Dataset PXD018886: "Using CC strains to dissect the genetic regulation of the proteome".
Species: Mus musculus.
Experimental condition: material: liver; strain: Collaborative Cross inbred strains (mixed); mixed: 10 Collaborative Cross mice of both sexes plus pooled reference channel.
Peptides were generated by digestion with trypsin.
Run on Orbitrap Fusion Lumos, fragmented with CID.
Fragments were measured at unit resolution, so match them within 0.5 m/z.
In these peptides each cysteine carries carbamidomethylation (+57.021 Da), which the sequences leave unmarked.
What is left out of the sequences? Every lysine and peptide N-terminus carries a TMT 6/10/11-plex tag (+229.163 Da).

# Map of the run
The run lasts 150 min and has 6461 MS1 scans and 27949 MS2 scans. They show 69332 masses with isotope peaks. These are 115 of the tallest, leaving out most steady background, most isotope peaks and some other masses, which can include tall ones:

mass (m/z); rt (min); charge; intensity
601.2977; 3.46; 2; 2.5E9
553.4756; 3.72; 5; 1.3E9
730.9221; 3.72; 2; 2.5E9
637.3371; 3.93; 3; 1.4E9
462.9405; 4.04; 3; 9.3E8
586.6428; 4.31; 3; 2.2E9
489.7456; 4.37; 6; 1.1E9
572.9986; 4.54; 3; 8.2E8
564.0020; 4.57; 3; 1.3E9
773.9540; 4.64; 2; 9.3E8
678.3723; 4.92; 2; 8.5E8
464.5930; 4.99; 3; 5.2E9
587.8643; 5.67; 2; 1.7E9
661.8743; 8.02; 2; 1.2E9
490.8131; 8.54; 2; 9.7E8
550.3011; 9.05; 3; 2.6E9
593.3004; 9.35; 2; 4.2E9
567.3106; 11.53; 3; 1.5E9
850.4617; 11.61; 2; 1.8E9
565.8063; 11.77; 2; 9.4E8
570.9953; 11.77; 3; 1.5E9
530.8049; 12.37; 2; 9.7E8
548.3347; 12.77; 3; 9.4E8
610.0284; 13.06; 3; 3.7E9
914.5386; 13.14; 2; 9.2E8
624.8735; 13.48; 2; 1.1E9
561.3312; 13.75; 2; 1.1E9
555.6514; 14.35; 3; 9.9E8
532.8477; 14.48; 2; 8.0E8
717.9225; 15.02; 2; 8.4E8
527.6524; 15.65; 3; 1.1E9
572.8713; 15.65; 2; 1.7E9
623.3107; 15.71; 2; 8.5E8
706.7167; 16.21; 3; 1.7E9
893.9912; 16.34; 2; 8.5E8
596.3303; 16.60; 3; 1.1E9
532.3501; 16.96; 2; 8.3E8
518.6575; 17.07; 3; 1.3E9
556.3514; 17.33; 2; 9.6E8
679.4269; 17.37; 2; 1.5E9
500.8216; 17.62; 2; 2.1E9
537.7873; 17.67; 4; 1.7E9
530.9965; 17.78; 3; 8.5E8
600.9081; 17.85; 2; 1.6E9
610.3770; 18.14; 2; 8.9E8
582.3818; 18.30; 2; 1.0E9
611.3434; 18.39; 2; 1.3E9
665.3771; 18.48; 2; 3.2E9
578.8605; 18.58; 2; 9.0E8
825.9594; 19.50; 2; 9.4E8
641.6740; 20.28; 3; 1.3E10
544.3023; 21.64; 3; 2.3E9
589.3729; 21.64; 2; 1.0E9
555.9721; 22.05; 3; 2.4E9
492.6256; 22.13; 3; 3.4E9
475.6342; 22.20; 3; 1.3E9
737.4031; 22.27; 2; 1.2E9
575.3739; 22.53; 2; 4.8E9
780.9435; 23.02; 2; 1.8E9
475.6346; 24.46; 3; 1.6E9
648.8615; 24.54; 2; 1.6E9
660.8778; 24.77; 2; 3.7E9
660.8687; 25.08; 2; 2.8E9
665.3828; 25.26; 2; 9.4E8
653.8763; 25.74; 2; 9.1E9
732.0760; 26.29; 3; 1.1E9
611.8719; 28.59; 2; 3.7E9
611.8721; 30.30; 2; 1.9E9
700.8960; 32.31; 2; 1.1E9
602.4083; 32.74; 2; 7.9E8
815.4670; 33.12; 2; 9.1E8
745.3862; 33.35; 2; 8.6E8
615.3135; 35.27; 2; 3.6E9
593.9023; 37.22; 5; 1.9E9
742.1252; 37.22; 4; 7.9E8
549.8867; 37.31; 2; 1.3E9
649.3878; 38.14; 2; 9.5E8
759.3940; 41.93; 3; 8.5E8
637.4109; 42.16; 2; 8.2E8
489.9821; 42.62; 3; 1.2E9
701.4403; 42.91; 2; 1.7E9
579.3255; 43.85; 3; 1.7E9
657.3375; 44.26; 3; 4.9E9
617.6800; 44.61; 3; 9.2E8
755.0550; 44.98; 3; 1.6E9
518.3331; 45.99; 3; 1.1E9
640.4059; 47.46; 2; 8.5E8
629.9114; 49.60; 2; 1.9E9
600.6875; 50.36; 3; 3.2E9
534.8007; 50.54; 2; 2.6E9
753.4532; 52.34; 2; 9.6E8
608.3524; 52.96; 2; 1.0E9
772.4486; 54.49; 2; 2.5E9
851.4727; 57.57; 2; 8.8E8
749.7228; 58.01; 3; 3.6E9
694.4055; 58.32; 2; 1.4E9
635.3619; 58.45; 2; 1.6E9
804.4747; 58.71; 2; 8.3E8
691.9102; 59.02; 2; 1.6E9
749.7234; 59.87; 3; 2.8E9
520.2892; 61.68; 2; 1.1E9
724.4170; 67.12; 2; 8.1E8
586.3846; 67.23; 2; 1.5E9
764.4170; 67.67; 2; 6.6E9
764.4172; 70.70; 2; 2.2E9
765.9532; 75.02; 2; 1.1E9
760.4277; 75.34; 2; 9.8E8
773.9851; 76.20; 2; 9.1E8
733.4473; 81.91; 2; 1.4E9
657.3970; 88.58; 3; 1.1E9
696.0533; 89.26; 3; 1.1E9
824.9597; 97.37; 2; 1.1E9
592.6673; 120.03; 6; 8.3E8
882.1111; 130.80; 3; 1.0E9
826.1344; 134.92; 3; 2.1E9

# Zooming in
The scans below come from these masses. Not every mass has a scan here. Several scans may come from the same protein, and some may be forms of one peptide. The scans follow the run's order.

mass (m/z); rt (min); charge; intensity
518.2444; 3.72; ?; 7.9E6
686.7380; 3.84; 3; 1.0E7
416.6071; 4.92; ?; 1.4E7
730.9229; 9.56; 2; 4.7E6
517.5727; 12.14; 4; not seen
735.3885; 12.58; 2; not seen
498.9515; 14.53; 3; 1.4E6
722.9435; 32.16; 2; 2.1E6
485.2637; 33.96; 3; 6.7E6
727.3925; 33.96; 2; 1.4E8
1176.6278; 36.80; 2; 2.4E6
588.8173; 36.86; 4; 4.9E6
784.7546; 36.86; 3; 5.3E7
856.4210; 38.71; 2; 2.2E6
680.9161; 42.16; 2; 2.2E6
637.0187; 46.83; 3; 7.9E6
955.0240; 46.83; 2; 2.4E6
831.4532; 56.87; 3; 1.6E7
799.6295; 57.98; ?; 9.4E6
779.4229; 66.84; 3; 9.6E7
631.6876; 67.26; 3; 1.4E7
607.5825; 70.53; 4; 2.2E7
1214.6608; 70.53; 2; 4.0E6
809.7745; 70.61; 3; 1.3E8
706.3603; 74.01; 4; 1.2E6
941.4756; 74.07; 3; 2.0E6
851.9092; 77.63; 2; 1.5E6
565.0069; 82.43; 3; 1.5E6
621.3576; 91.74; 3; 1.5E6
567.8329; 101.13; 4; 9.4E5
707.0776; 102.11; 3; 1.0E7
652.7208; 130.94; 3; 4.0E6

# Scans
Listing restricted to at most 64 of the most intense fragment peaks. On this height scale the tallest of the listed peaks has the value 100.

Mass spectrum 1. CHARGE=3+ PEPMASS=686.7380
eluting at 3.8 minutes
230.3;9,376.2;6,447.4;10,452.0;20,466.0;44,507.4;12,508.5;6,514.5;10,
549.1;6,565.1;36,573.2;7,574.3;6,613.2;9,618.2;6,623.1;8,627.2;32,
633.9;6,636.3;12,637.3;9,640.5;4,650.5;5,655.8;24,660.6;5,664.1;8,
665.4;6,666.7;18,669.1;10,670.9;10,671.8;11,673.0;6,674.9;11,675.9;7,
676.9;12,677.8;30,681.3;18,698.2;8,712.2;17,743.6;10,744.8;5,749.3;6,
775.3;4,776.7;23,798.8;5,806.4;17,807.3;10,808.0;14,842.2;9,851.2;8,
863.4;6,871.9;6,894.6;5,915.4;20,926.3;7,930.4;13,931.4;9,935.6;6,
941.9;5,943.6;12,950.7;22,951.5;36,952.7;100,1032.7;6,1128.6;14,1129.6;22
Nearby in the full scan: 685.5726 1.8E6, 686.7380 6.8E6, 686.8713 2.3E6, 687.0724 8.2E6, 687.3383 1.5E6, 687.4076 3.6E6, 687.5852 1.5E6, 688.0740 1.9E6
Matches:
1. SQQKPPQGIEMK, 99%
From: Phosphoacetylglucosamine mutase (Pgm3, Q9CYR6)
Ions assigned:
376.2: y1
466.0: b4^2+
507.4: y7-H2O^2+ or y2
514.5: b5^2+
565.1: y8^2+
573.2: b3
627.2: b7^2+
636.3: y3
655.8: b8^2+
712.2: b9^2+
743.6: y9^2+
749.3: y4
776.7: b10^2+
806.4: y5
807.3: y5 isotope
842.2: b11^2+
871.9: y11^2+
930.4: b4
931.4: b4 isotope
1128.6: y8

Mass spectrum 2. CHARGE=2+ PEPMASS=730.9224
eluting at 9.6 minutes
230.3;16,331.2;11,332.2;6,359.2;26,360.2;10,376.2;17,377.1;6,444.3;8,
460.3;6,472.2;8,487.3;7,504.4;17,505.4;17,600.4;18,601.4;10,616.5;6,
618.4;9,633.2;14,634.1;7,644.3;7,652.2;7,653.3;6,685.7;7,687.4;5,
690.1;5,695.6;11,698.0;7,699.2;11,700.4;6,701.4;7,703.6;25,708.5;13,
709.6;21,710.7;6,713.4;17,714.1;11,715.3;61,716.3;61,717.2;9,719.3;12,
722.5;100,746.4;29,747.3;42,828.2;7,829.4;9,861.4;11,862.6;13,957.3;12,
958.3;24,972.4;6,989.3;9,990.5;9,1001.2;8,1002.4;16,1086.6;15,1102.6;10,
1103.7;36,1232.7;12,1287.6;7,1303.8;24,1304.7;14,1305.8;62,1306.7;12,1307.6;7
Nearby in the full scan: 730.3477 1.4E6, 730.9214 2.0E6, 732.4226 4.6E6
Matches:
1. ELQDLEQK, 99%
From: Gasdermin-A3 (Gsdma3, Q5Y4Y6)
Ions assigned:
331.2: a1
359.2: b1
376.2: y1
377.1: y1 isotope
444.3: a2
472.2: b2
487.3: y2-NH3
504.4: y2
600.4: b3
633.2: y3
634.1: y3 isotope
687.4: a4
715.3: b4
746.4: y4
861.4: y5
1102.6: y7

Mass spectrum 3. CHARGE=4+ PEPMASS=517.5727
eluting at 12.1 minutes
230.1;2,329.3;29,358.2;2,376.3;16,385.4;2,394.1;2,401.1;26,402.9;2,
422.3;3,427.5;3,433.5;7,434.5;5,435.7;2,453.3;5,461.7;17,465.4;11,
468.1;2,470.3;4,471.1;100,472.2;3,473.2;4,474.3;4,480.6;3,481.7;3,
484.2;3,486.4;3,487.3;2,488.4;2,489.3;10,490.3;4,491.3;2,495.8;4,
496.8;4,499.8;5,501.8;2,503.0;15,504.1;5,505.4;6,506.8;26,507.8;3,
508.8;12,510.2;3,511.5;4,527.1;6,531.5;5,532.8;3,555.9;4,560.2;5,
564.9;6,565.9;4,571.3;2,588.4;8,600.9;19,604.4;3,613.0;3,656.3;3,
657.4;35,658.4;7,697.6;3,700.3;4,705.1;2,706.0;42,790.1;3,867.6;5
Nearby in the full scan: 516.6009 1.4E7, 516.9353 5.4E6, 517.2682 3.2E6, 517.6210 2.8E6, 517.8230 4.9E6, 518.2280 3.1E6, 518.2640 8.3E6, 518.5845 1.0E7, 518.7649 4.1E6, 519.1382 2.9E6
Matches:
1. HFNSQKPIPAIK, 99%
From: Dihydropyrimidine dehydrogenase [NADP(+)] (Dpyd, Q8CHR6)
Ions assigned:
329.3: y4^2+
376.3: y1
401.1: b6^3+
471.1: b8^3+
486.4: a2
489.3: y2
490.3: y2 isotope
600.9: b6^2+
613.0: y7^2+
657.4: y4
658.4: y4 isotope
706.0: b8^2+
867.6: y6

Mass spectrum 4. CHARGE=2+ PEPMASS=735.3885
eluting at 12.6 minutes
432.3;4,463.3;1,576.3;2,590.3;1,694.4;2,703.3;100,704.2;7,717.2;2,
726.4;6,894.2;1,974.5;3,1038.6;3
Matches:
1. SDWM(ox)ELSK, 90%
From: Dihydropyrimidine dehydrogenase [NADP(+)] (Dpyd, Q8CHR6)
Ions assigned:
432.3: b2
463.3: y2
576.3: y3
726.4: p-H2O^2+
1038.6: y6

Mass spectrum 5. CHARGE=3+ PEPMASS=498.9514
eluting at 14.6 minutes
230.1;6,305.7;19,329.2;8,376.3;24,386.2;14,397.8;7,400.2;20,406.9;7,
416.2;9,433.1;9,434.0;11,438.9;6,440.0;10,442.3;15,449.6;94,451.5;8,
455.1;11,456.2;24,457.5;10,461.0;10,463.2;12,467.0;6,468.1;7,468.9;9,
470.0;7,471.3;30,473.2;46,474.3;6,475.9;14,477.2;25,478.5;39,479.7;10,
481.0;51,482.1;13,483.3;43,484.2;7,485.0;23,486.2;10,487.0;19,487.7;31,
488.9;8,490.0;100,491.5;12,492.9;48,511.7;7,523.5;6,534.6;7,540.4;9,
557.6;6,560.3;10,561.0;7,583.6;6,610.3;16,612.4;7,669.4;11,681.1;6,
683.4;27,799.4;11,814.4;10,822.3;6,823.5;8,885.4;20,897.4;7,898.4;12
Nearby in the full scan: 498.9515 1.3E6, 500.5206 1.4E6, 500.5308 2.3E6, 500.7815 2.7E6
Matches:
1. LVGLAMAHGSPGR, 99%
From: Retinol dehydrogenase 13 (Rdh13, Q8CEE7)
Ions assigned:
305.7: y6^2+
329.2: y3
397.8: y8-H2O^2+
406.9: y8^2+
416.2: y4
442.3: b2 or y9^2+
456.2: y5-NH3
471.3: a3
473.2: y5
474.3: y5 isotope
492.9: p-H2O^3+
540.4: b9^2+
610.3: y6
612.4: b4
683.4: b5

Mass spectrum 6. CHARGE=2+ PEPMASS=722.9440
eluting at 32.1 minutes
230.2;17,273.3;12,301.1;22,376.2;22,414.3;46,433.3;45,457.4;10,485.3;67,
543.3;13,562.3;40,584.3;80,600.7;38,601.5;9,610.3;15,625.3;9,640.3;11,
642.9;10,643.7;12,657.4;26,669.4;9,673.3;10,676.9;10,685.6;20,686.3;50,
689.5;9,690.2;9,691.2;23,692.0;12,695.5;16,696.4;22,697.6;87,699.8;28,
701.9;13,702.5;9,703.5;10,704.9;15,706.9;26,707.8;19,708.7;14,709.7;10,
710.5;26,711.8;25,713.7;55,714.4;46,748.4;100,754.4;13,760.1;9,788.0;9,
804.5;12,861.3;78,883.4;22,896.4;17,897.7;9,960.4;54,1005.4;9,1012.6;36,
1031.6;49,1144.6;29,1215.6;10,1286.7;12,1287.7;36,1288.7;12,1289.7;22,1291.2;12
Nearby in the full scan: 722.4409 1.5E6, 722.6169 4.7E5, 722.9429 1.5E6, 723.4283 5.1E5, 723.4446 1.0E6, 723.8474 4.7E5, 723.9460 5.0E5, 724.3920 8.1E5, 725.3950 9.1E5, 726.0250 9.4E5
Matches:
1. ALAVLGEEGK, 99%
From: BLOC-2 complex member HPS6 (Hps6, Q8BLY7)
Ions assigned:
301.1: b1
376.2: y1
414.3: b2
433.3: y2
457.4: a3
485.3: b3
562.3: y3
584.3: b4
673.3: y4-H2O
691.2: y4
697.6: b5
713.7: p-H2O^2+
748.4: y5
754.4: b6
861.3: y6
883.4: b7
960.4: y7
1012.6: b8
1031.6: y8
1144.6: y9

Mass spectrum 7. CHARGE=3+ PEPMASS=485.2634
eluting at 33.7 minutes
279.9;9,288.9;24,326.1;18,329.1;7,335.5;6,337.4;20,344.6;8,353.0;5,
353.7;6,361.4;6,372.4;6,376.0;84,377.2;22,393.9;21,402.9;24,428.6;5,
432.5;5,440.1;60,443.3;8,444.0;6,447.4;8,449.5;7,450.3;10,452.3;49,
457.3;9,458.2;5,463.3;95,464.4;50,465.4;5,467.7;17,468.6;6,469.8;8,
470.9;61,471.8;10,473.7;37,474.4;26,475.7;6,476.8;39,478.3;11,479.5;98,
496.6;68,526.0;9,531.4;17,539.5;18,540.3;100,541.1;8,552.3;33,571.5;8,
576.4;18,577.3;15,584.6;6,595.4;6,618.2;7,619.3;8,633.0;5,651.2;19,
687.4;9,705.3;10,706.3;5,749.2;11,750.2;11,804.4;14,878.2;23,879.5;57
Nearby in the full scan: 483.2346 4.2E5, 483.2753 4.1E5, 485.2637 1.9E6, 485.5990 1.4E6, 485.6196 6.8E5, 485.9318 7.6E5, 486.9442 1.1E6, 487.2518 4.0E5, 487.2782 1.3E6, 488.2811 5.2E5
Matches:
1. SDWMELSK, 98%
From: Dihydropyrimidine dehydrogenase [NADP(+)] (Dpyd, Q8CHR6)
Ions assigned:
288.9: y3^2+
376.0: y1
377.2: y1 isotope
440.1: b5^2+
463.3: y2
479.5: p-H2O^3+
496.6: b6^2+
539.5: b7^2+
576.4: y3
618.2: b3
705.3: y4
706.3: y4 isotope
749.2: b4
878.2: b5

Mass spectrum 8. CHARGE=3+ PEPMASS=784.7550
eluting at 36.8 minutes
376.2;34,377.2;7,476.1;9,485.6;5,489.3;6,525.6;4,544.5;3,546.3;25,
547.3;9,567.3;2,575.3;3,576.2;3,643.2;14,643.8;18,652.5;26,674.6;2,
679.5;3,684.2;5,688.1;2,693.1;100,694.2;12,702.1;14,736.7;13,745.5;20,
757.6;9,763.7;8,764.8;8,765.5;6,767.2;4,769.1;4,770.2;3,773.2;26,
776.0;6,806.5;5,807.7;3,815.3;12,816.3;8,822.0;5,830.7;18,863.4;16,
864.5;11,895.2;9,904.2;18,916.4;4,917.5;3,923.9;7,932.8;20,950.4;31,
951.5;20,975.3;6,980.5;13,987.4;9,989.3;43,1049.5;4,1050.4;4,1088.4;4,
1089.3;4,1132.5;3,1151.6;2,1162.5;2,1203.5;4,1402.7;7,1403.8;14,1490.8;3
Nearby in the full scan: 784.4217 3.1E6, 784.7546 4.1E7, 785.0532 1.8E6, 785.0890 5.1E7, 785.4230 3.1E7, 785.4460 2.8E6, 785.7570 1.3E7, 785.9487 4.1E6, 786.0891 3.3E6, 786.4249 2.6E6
Matches:
1. EGGADGVTATNTVSGLM(ox)GLK, 99%
From: Dihydropyrimidine dehydrogenase [NADP(+)] (Dpyd, Q8CHR6)
Ions assigned:
376.2: y1
377.2: y1 isotope
489.3: y2
546.3: y3
547.3: y3 isotope
643.2: b12-H2O^2+
652.5: b12^2+
693.1: b13-H2O^2+ or y4
702.1: b13^2+
745.5: b14^2+
764.8: b15-H2O^2+
806.5: y5
807.7: y5 isotope
815.3: b7
816.3: b7 isotope
830.7: b16^2+
863.4: y6
864.5: y6 isotope
904.2: b17^2+
916.4: b8
917.5: b8 isotope
932.8: b18^2+
950.4: y7
951.5: y7 isotope
980.5: b19-H2O^2+ or b19-NH3^2+
987.4: b9
989.3: b19^2+
1049.5: y8
1088.4: b10
1132.5: y9-H2O
1402.7: b13

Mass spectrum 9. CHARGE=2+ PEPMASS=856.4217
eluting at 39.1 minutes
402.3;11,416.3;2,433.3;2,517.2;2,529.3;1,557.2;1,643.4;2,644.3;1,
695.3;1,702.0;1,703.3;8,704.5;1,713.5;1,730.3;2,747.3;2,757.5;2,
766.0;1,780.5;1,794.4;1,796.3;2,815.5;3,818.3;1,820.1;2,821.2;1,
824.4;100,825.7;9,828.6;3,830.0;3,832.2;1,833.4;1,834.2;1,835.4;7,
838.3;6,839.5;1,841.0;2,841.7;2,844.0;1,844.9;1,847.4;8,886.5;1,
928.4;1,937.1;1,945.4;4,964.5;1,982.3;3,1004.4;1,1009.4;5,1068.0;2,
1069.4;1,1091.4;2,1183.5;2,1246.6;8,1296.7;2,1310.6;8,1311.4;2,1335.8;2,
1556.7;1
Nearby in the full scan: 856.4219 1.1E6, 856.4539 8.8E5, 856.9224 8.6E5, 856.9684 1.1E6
Matches:
1. M(ox)MLSWDVSN(deam)GVAR, 80%
2. MM(ox)LSWDVSN(deam)GVAR, 5%
These differ only in where the modification sits.
From: Urocanate hydratase (Uroc1, Q8VC12)
Ions assigned (top candidate):
402.3: y4
703.3: y7
704.5: y7 isotope
847.4: p-H2O^2+
1009.4: b6
1310.6: b9
1311.4: b9 isotope

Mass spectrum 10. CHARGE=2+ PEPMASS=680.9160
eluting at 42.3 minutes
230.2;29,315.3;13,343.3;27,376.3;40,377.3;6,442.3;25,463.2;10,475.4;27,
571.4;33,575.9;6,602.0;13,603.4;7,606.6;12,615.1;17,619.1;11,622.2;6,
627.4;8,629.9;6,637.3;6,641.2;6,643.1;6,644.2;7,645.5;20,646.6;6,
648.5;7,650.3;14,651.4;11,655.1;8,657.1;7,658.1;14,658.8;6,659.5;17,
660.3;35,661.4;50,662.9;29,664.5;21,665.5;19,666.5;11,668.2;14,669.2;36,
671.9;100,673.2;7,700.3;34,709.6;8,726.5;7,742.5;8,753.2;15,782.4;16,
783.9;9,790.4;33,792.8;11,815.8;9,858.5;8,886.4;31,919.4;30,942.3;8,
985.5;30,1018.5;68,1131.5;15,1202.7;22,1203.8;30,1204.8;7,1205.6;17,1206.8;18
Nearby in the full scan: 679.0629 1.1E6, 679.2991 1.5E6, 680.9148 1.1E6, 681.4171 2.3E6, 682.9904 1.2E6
Matches:
1. IVEEWVK, 99%
From: Transformation/transcription domain-associated protein (Trrap, Q80YV3)
Ions assigned:
315.3: a1
343.3: b1
376.3: y1
377.3: y1 isotope
442.3: b2
475.4: y2
571.4: b3
644.2: y3-NH3
661.4: y3
671.9: p-H2O^2+
700.3: b4
790.4: y4
858.5: a5
886.4: b5
919.4: y5
985.5: b6
1018.5: y6

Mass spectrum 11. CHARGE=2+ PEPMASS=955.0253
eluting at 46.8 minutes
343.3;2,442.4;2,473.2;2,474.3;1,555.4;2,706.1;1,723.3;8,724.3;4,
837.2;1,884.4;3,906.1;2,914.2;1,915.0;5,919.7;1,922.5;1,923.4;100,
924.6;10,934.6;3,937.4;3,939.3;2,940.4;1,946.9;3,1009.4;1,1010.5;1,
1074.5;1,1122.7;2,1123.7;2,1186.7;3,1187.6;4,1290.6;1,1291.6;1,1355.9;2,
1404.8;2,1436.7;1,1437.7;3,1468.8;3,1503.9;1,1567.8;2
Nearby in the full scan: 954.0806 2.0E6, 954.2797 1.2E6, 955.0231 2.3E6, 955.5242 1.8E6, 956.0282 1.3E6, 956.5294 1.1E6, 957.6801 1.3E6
Matches:
1. LVITNGM(ox)VIPNYSSR, 90%
From: Urocanate hydratase (Uroc1, Q8VC12)
Ions assigned:
343.3: b1
555.4: b3
723.3: y6
724.3: y6 isotope
1186.7: b9

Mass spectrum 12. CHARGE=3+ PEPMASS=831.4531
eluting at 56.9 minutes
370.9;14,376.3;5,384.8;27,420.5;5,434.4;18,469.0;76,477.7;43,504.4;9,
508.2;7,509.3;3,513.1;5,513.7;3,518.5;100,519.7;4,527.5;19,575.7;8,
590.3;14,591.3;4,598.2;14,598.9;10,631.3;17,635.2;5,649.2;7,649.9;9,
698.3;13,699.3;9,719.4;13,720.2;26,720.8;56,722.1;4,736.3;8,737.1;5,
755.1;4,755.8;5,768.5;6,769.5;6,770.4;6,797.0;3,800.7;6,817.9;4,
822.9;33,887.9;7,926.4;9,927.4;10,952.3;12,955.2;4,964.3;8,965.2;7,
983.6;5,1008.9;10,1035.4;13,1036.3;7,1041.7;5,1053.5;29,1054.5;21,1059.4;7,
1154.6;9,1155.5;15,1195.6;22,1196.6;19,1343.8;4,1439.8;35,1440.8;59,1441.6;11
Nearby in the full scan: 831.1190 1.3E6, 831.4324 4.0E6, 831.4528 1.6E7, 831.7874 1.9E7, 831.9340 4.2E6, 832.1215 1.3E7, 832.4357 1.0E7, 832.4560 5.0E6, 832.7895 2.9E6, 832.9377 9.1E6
Matches:
1. VTGSGHVSVPFPDTYEITK, 99%
From: Signal peptidase complex subunit 3 (Spcs3, Q6ZWQ7)
Ions assigned:
376.3: y1
384.8: b6^2+
434.4: b7^2+
477.7: b8^2+
518.5: b9-H2O^2+
527.5: b9^2+
575.7: b10^2+
590.3: y3
591.3: y3 isotope
631.3: b5
649.2: b11^2+
698.3: b12^2+
719.4: y4
720.8: y10^2+
768.5: b6
797.0: b14-H2O^2+
952.3: b16^2+
983.6: y6
1008.9: b17^2+
1053.5: b9
1054.5: b9 isotope
1195.6: y8
1196.6: y8 isotope
1439.8: y10

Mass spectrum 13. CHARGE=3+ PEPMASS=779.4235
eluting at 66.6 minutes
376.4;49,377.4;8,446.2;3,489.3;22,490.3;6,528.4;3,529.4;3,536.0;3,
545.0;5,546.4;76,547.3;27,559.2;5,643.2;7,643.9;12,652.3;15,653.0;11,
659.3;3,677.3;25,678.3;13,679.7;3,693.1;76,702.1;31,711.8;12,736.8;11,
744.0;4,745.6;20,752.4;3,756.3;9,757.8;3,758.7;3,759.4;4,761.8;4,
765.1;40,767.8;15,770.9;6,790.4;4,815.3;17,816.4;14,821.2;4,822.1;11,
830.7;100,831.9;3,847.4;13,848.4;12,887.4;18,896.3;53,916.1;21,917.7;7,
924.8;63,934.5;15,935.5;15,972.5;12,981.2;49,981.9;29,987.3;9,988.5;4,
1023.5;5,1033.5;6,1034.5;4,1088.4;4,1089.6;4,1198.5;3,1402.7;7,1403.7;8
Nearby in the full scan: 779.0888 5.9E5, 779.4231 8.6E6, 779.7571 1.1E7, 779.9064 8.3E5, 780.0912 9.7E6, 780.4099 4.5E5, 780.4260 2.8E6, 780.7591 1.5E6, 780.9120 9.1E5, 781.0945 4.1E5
Relative to scan 8, the neutral mass is about 15.99 Da lighter. Recurring here: that scan's b10, b12^2+, b13^2+, b14^2+, b16^2+, y1, y2 and y3. Shifted by that mass, divided by the ion's charge: that scan's b17^2+ to 896.3, b18^2+ to 924.8, b19^2+ to 981.2, y5 to 790.4, y6 to 847.4.
Matches:
1. EGGADGVTATNTVSGLMGLK, 99%
From: Dihydropyrimidine dehydrogenase [NADP(+)] (Dpyd, Q8CHR6)
Ions assigned:
376.4: y1
377.4: y1 isotope
489.3: y2
490.3: y2 isotope
528.4: y3-H2O
529.4: y3-NH3
546.4: y3
547.3: y3 isotope
652.3: b12^2+
659.3: b5
677.3: y4
678.3: y4 isotope
693.1: b13-H2O^2+
702.1: b13^2+
736.8: b14-H2O^2+ or b14-NH3^2+
745.6: b14^2+
752.4: y13-H2O^2+
765.1: b15-H2O^2+
790.4: y5
815.3: b7
830.7: b16^2+
847.4: y6
896.3: b17^2+
924.8: b18^2+
934.5: y7
972.5: b19-H2O^2+ or b19-NH3^2+
981.2: b19^2+
987.3: b9
988.5: b9 isotope
1033.5: y8
1034.5: y8 isotope
1088.4: b10
1403.7: y12-NH3

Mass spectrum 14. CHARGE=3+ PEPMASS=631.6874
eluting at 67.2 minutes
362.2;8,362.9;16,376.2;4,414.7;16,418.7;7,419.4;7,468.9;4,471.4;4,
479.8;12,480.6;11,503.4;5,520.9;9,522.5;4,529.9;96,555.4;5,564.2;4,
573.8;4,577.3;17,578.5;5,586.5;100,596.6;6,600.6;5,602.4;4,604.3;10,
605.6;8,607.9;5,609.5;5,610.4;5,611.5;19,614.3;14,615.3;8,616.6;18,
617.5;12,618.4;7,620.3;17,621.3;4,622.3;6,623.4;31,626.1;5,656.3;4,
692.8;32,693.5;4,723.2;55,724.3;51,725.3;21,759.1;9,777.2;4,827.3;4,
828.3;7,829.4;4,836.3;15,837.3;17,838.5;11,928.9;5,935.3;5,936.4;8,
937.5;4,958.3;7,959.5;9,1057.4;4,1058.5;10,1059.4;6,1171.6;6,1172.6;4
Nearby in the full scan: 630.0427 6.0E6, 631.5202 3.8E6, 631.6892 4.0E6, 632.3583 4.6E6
Matches:
1. LVITNGMVIPNYSSR, 90%
From: Urocanate hydratase (Uroc1, Q8VC12)
Ions assigned:
362.2: y6^2+
418.7: y7^2+
479.8: b7^2+
555.4: b3
656.3: b4
723.2: y6
836.3: y7

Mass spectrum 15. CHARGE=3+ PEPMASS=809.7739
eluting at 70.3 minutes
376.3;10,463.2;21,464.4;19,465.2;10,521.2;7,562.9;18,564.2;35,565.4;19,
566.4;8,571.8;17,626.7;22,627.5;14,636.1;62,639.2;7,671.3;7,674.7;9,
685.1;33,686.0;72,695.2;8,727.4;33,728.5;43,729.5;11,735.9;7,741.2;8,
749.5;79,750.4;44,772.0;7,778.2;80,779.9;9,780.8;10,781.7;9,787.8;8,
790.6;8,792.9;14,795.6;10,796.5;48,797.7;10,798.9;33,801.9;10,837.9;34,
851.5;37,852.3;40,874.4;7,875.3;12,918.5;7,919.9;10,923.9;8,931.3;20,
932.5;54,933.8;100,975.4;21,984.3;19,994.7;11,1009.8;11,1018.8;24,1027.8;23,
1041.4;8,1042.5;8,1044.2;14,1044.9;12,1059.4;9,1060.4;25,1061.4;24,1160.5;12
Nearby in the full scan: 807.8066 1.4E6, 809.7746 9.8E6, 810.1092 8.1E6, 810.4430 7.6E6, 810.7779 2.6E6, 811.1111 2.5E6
Matches:
1. DHIFQGLTQVQGFYTSK, 99%
From: Dihydropyrimidine dehydrogenase [NADP(+)] (Dpyd, Q8CHR6)
Ions assigned:
376.3: y1
463.2: y2
564.2: y3
685.1: b10^2+
695.2: y16^3+
727.4: y4
779.9: y12^2+
852.3: b5-H2O
874.4: y5
931.3: y6
932.5: b14^2+
1041.4: y7-H2O
1059.4: y7

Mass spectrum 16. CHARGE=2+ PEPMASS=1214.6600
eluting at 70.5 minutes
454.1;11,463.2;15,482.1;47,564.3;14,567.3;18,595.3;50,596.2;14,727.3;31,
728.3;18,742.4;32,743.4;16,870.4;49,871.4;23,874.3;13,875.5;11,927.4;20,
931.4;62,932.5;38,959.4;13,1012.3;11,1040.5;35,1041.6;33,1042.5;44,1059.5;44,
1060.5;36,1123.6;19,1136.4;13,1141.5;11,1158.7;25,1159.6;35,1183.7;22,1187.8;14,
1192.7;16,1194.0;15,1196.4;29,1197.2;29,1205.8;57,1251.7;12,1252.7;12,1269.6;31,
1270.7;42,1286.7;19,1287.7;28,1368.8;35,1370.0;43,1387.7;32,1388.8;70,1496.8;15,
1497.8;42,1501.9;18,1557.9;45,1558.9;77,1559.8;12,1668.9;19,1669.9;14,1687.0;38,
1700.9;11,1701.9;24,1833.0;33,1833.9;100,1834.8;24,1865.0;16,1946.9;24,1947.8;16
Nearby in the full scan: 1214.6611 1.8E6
Matches:
1. DHIFQGLTQVQGFYTSK isolated at M+1, 98%
From: Dihydropyrimidine dehydrogenase [NADP(+)] (Dpyd, Q8CHR6)
Ions assigned:
454.1: a2
463.2: y2
482.1: b2
564.3: y3
567.3: a3
595.3: b3
596.2: b3 isotope
727.3: y4
728.3: y4 isotope
742.4: b4
743.4: b4 isotope
870.4: b5
871.4: b5 isotope
874.3: y5
927.4: b6
931.4: y6
932.5: y6 isotope
1040.5: b7
1042.5: y16^2+ or y7-NH3
1059.5: y7
1060.5: y7 isotope
1123.6: b8-H2O
1141.5: b8
1158.7: y8
1251.7: b9-H2O
1252.7: b9-H2O isotope
1269.6: b9
1286.7: y9
1368.8: b10
1387.7: y10
1496.8: b11
1557.9: y12
1668.9: y13-NH3
1669.9: y13-NH3 isotope
1700.9: b13
1833.0: y14
1946.9: b15-H2O
1947.8: b15-H2O isotope

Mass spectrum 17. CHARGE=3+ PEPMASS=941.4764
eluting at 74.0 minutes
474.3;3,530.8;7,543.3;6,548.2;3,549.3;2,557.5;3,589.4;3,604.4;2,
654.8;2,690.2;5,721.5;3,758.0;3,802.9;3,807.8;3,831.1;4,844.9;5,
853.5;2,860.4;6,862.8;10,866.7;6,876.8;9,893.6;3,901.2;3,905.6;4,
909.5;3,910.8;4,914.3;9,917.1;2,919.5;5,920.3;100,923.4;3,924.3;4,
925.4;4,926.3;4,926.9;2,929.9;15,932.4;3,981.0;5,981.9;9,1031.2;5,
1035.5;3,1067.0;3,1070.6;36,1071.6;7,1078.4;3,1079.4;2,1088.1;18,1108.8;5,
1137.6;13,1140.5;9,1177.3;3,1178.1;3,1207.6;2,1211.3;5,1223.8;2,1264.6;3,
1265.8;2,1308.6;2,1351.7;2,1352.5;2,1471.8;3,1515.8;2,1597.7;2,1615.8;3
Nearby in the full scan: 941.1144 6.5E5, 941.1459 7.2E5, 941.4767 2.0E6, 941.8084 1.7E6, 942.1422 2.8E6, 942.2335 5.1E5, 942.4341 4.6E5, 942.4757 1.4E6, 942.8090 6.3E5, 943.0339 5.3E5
Matches:
1. M(ox)TEEQTLVMYSGHPLGLFPSSPR, 95%
From: Urocanate hydratase (Uroc1, Q8VC12)
Ions assigned:
543.3: y5
690.2: y6
758.0: y14^2+
860.4: y8
876.8: b13^2+
920.3: y17-H2O^2+
929.9: y17^2+
981.9: b15^2+
1067.0: b17^2+
1070.6: y10
1071.6: y10 isotope
1078.4: b7
1079.4: b7 isotope
1108.8: y20^2+
1140.5: b18^2+
1207.6: y11
1264.6: y12
1265.8: y12 isotope
1308.6: b9
1351.7: y13
1352.5: y13 isotope
1471.8: b10
1597.7: b12-H2O
1615.8: b12

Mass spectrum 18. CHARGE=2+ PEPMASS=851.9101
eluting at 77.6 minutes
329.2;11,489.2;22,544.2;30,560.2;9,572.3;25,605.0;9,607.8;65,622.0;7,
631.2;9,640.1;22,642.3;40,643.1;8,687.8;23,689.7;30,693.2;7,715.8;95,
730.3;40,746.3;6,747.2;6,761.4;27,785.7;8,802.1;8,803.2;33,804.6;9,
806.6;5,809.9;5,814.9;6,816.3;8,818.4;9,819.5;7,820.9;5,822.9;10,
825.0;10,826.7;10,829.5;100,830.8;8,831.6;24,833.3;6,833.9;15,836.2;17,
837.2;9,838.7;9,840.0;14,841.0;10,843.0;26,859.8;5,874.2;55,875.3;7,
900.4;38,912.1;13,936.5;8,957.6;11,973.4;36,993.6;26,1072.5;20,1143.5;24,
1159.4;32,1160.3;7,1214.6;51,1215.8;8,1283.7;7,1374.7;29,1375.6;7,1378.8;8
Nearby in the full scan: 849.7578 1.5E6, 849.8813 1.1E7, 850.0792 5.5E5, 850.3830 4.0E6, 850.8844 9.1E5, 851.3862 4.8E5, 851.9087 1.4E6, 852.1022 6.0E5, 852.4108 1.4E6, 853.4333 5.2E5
Matches:
1. SNIWVAGDAACFY, 99%
From: Apoptosis-inducing factor 1, mitochondrial (Aifm1, Q9Z0X1)
Ions assigned:
329.2: y2
489.2: y3
544.2: b3
560.2: y4
631.2: y5
730.3: b4
746.3: y6
803.2: y7
829.5: b5
843.0: p-H2O^2+
874.2: y8
875.3: y8 isotope
900.4: b6
957.6: b7
973.4: y9
1072.5: b8
1143.5: b9
1159.4: y10
1160.3: y10 isotope
1214.6: b10
1215.8: b10 isotope
1374.7: b11
1375.6: b11 isotope

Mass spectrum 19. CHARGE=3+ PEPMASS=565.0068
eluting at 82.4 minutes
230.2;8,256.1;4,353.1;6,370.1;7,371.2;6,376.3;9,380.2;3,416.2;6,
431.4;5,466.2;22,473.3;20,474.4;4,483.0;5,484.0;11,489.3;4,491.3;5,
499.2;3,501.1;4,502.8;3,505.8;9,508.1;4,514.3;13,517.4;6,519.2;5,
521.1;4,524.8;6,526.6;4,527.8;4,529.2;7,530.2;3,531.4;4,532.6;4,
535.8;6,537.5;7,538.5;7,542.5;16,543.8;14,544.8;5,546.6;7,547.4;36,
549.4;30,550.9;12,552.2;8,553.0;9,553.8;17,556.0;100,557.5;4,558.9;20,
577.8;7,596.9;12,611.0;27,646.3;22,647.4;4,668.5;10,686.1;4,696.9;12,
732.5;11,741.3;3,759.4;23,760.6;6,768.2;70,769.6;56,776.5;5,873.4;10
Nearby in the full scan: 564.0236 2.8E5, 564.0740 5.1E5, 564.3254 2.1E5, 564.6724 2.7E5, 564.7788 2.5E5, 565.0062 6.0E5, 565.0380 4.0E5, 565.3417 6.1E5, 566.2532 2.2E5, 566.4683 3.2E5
Matches:
1. AESEINSKK, 25%
2. AAFIGIGLPEPK and a sodium ion in place of a proton (+21.982 Da), position not fixed by the fragments, 20%
The fragments do not clearly separate these candidates.
Ions assigned (top candidate):
376.3: y1
489.3: a3
499.2: b3-H2O
558.9: p-H2O^3+
646.3: b4
647.4: b4 isotope
696.9: y8^2+
759.4: b5
873.4: b6

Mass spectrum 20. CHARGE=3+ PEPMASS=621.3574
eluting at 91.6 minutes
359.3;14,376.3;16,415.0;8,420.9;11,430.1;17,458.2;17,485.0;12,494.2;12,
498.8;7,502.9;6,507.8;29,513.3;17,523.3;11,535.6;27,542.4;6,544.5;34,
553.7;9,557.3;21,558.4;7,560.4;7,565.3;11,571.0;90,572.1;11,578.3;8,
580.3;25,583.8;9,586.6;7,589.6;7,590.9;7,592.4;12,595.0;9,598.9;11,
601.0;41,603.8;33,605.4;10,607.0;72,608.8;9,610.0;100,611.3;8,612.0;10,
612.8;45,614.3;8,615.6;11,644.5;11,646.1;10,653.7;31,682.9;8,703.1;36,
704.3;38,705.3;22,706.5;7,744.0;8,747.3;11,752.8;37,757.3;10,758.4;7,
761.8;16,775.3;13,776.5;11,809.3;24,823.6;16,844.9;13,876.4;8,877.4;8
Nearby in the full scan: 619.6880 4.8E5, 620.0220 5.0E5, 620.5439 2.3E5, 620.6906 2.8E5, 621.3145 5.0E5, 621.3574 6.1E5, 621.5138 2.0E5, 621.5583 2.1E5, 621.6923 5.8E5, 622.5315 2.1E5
Matches:
1. EAVDLTQTAFVVIAR, 99%
From: Phosphoacetylglucosamine mutase (Pgm3, Q9CYR6)
Ions assigned:
359.3: y3 or b1
458.2: y4
502.9: y9^2+
544.5: b8^2+
557.3: y5
558.4: y5 isotope
571.0: b9-H2O^2+
610.0: y11^2+
615.6: p-H2O^3+
653.7: b10^2+
703.1: b11^2+
704.3: y6
705.3: y6 isotope
752.8: y14^2+ or b12^2+
757.3: b5
775.3: y7
876.4: y8

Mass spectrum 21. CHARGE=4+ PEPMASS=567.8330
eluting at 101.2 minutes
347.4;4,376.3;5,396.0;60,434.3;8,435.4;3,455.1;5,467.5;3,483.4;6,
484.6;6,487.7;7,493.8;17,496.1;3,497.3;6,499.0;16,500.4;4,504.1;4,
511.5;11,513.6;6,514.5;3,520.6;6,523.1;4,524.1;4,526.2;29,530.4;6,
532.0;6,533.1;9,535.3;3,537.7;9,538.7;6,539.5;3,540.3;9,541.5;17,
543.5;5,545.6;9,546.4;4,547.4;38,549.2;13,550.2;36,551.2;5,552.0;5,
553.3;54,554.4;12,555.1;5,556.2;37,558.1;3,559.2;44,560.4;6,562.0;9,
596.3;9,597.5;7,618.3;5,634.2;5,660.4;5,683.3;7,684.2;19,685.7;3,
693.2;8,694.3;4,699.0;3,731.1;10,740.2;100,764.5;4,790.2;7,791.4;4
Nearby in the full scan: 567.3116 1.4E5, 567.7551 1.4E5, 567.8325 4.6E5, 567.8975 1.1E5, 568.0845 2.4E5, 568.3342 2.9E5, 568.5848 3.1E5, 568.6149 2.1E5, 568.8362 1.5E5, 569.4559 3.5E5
Matches:
1. LVGLDGTVIHMLPPPPVQR, 80%
From: Inactive tyrosine-protein kinase PEAK1 (Peak1, Q69Z38), if the peptide is right
Ions assigned:
499.0: y4
540.3: b9-H2O^2+
549.2: b9^2+
693.2: y6
694.3: y6 isotope
740.2: b12^2+
790.2: y7
791.4: y7 isotope

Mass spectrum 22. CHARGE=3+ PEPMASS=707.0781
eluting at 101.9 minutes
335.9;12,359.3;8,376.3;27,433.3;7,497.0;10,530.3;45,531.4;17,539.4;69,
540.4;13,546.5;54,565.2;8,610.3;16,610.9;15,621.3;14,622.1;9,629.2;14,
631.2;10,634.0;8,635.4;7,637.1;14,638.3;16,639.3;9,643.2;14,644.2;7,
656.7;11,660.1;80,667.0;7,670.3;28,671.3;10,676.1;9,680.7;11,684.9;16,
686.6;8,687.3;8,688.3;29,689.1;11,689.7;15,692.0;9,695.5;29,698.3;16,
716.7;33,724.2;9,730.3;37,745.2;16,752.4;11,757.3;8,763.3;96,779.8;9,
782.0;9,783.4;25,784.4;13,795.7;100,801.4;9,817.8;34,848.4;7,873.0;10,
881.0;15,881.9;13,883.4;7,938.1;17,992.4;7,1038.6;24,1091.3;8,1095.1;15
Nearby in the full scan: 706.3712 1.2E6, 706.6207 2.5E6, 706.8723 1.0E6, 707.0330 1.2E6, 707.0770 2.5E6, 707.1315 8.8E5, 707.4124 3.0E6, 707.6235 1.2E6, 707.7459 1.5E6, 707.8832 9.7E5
Matches:
1. YNSLGDLVQVLGTPGK, 99%
From: NHL repeat-containing protein 3 (Nhlrc3, Q8CCH2)
Ions assigned:
376.3: y1
433.3: y2
530.3: y3
531.4: y3 isotope
546.5: b8^2+
610.3: b9^2+
621.3: y10^2+
631.2: y4
660.1: b10^2+
688.3: y5
689.1: y5 isotope
716.7: b11^2+
745.2: b12^2+
763.3: y13^2+
795.7: b13^2+
801.4: y6
883.4: y7-NH3
992.4: b7
1091.3: b8

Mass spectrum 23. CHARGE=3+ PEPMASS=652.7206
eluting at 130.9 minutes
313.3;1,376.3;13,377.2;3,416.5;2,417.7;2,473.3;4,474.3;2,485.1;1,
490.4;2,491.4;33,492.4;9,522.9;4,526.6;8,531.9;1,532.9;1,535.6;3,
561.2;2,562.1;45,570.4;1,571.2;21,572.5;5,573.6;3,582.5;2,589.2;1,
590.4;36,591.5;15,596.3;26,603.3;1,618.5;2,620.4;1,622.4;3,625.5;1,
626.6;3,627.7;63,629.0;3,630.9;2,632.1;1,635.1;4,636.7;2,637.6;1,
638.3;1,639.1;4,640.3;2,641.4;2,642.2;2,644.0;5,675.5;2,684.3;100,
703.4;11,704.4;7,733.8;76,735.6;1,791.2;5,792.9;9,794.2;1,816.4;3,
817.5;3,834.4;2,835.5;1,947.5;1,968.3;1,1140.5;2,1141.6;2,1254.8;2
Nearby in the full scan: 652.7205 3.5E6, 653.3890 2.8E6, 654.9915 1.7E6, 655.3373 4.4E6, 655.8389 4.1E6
Matches:
1. VSEYFLTALIVDK, 90%
From: Cadherin-5 (Cdh5, P55284)
Ions assigned:
376.3: y1
377.2: y1 isotope
473.3: y2-H2O
491.4: y2
492.4: y2 isotope
535.6: b7^2+
562.1: b8-H2O^2+
571.2: b8^2+
572.5: y3-H2O
590.4: y3
591.5: y3 isotope
627.7: b9^2+
684.3: b10^2+
703.4: y4
733.8: b11^2+
791.2: b12^2+
816.4: y5

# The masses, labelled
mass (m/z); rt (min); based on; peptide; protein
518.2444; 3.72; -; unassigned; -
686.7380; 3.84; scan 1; SQQKPPQGIEMK; Pgm3
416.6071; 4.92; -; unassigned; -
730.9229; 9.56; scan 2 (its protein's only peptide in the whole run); ELQDLEQK; Gsdma3 (rests on one peptide)
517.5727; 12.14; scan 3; HFNSQKPIPAIK; Dpyd
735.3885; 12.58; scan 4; SDWM(ox)ELSK; Dpyd
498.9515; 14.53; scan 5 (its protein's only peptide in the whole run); LVGLAMAHGSPGR; Rdh13 (rests on one peptide)
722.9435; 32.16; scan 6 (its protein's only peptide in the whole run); ALAVLGEEGK; Hps6 (rests on one peptide)
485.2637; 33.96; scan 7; SDWMELSK; Dpyd
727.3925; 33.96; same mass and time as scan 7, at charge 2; SDWMELSK; Dpyd
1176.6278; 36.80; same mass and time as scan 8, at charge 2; EGGADGVTATNTVSGLM(ox)GLK; Dpyd
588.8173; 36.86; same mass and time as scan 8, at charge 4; EGGADGVTATNTVSGLM(ox)GLK; Dpyd
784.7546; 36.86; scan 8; EGGADGVTATNTVSGLM(ox)GLK; Dpyd
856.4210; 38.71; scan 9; M(ox)MLSWDVSN(deam)GVAR (site uncertain); Uroc1
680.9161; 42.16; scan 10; IVEEWVK; Trrap
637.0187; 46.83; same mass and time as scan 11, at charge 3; LVITNGM(ox)VIPNYSSR; Uroc1
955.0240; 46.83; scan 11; LVITNGM(ox)VIPNYSSR; Uroc1
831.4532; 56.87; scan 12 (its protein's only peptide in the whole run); VTGSGHVSVPFPDTYEITK; Spcs3 (rests on one peptide)
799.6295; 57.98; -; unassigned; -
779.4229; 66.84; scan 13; EGGADGVTATNTVSGLMGLK; Dpyd
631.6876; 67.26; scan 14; LVITNGMVIPNYSSR; Uroc1
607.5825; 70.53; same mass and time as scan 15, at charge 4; DHIFQGLTQVQGFYTSK; Dpyd
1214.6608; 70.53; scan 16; DHIFQGLTQVQGFYTSK isolated at M+1; Dpyd
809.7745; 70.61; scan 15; DHIFQGLTQVQGFYTSK; Dpyd
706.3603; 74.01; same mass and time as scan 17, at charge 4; M(ox)TEEQTLVMYSGHPLGLFPSSPR; Uroc1
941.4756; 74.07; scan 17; M(ox)TEEQTLVMYSGHPLGLFPSSPR; Uroc1
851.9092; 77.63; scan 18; SNIWVAGDAACFY; Aifm1
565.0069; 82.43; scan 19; AESEINSKK (only a guess); -
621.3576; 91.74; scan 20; EAVDLTQTAFVVIAR; Pgm3
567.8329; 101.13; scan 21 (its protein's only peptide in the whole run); LVGLDGTVIHMLPPPPVQR (uncertain); Peak1, if the peptide is right (rests on one peptide)
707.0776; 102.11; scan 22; YNSLGDLVQVLGTPGK; Nhlrc3
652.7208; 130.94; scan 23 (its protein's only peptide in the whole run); VSEYFLTALIVDK; Cdh5 (rests on one peptide)

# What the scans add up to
- Scans 1 and 20: 2 peptides of Phosphoacetylglucosamine mutase (Pgm3, Q9CYR6). These scans cover residues 113-127 and 256-267 of its 542 residues.
- Scans 3, 4, 7, 8, 13, 15 and 16: 4 peptides of Dihydropyrimidine dehydrogenase [NADP(+)] (Dpyd, Q8CHR6). These scans cover residues 291-307, 648-655, 726-745 and 911-922 of its 1025 residues.
- Scans 9, 11, 14 and 17: 3 peptides of Urocanate hydratase (Uroc1, Q8VC12). These scans cover residues 148-170, 174-188 and 621-633 of its 676 residues.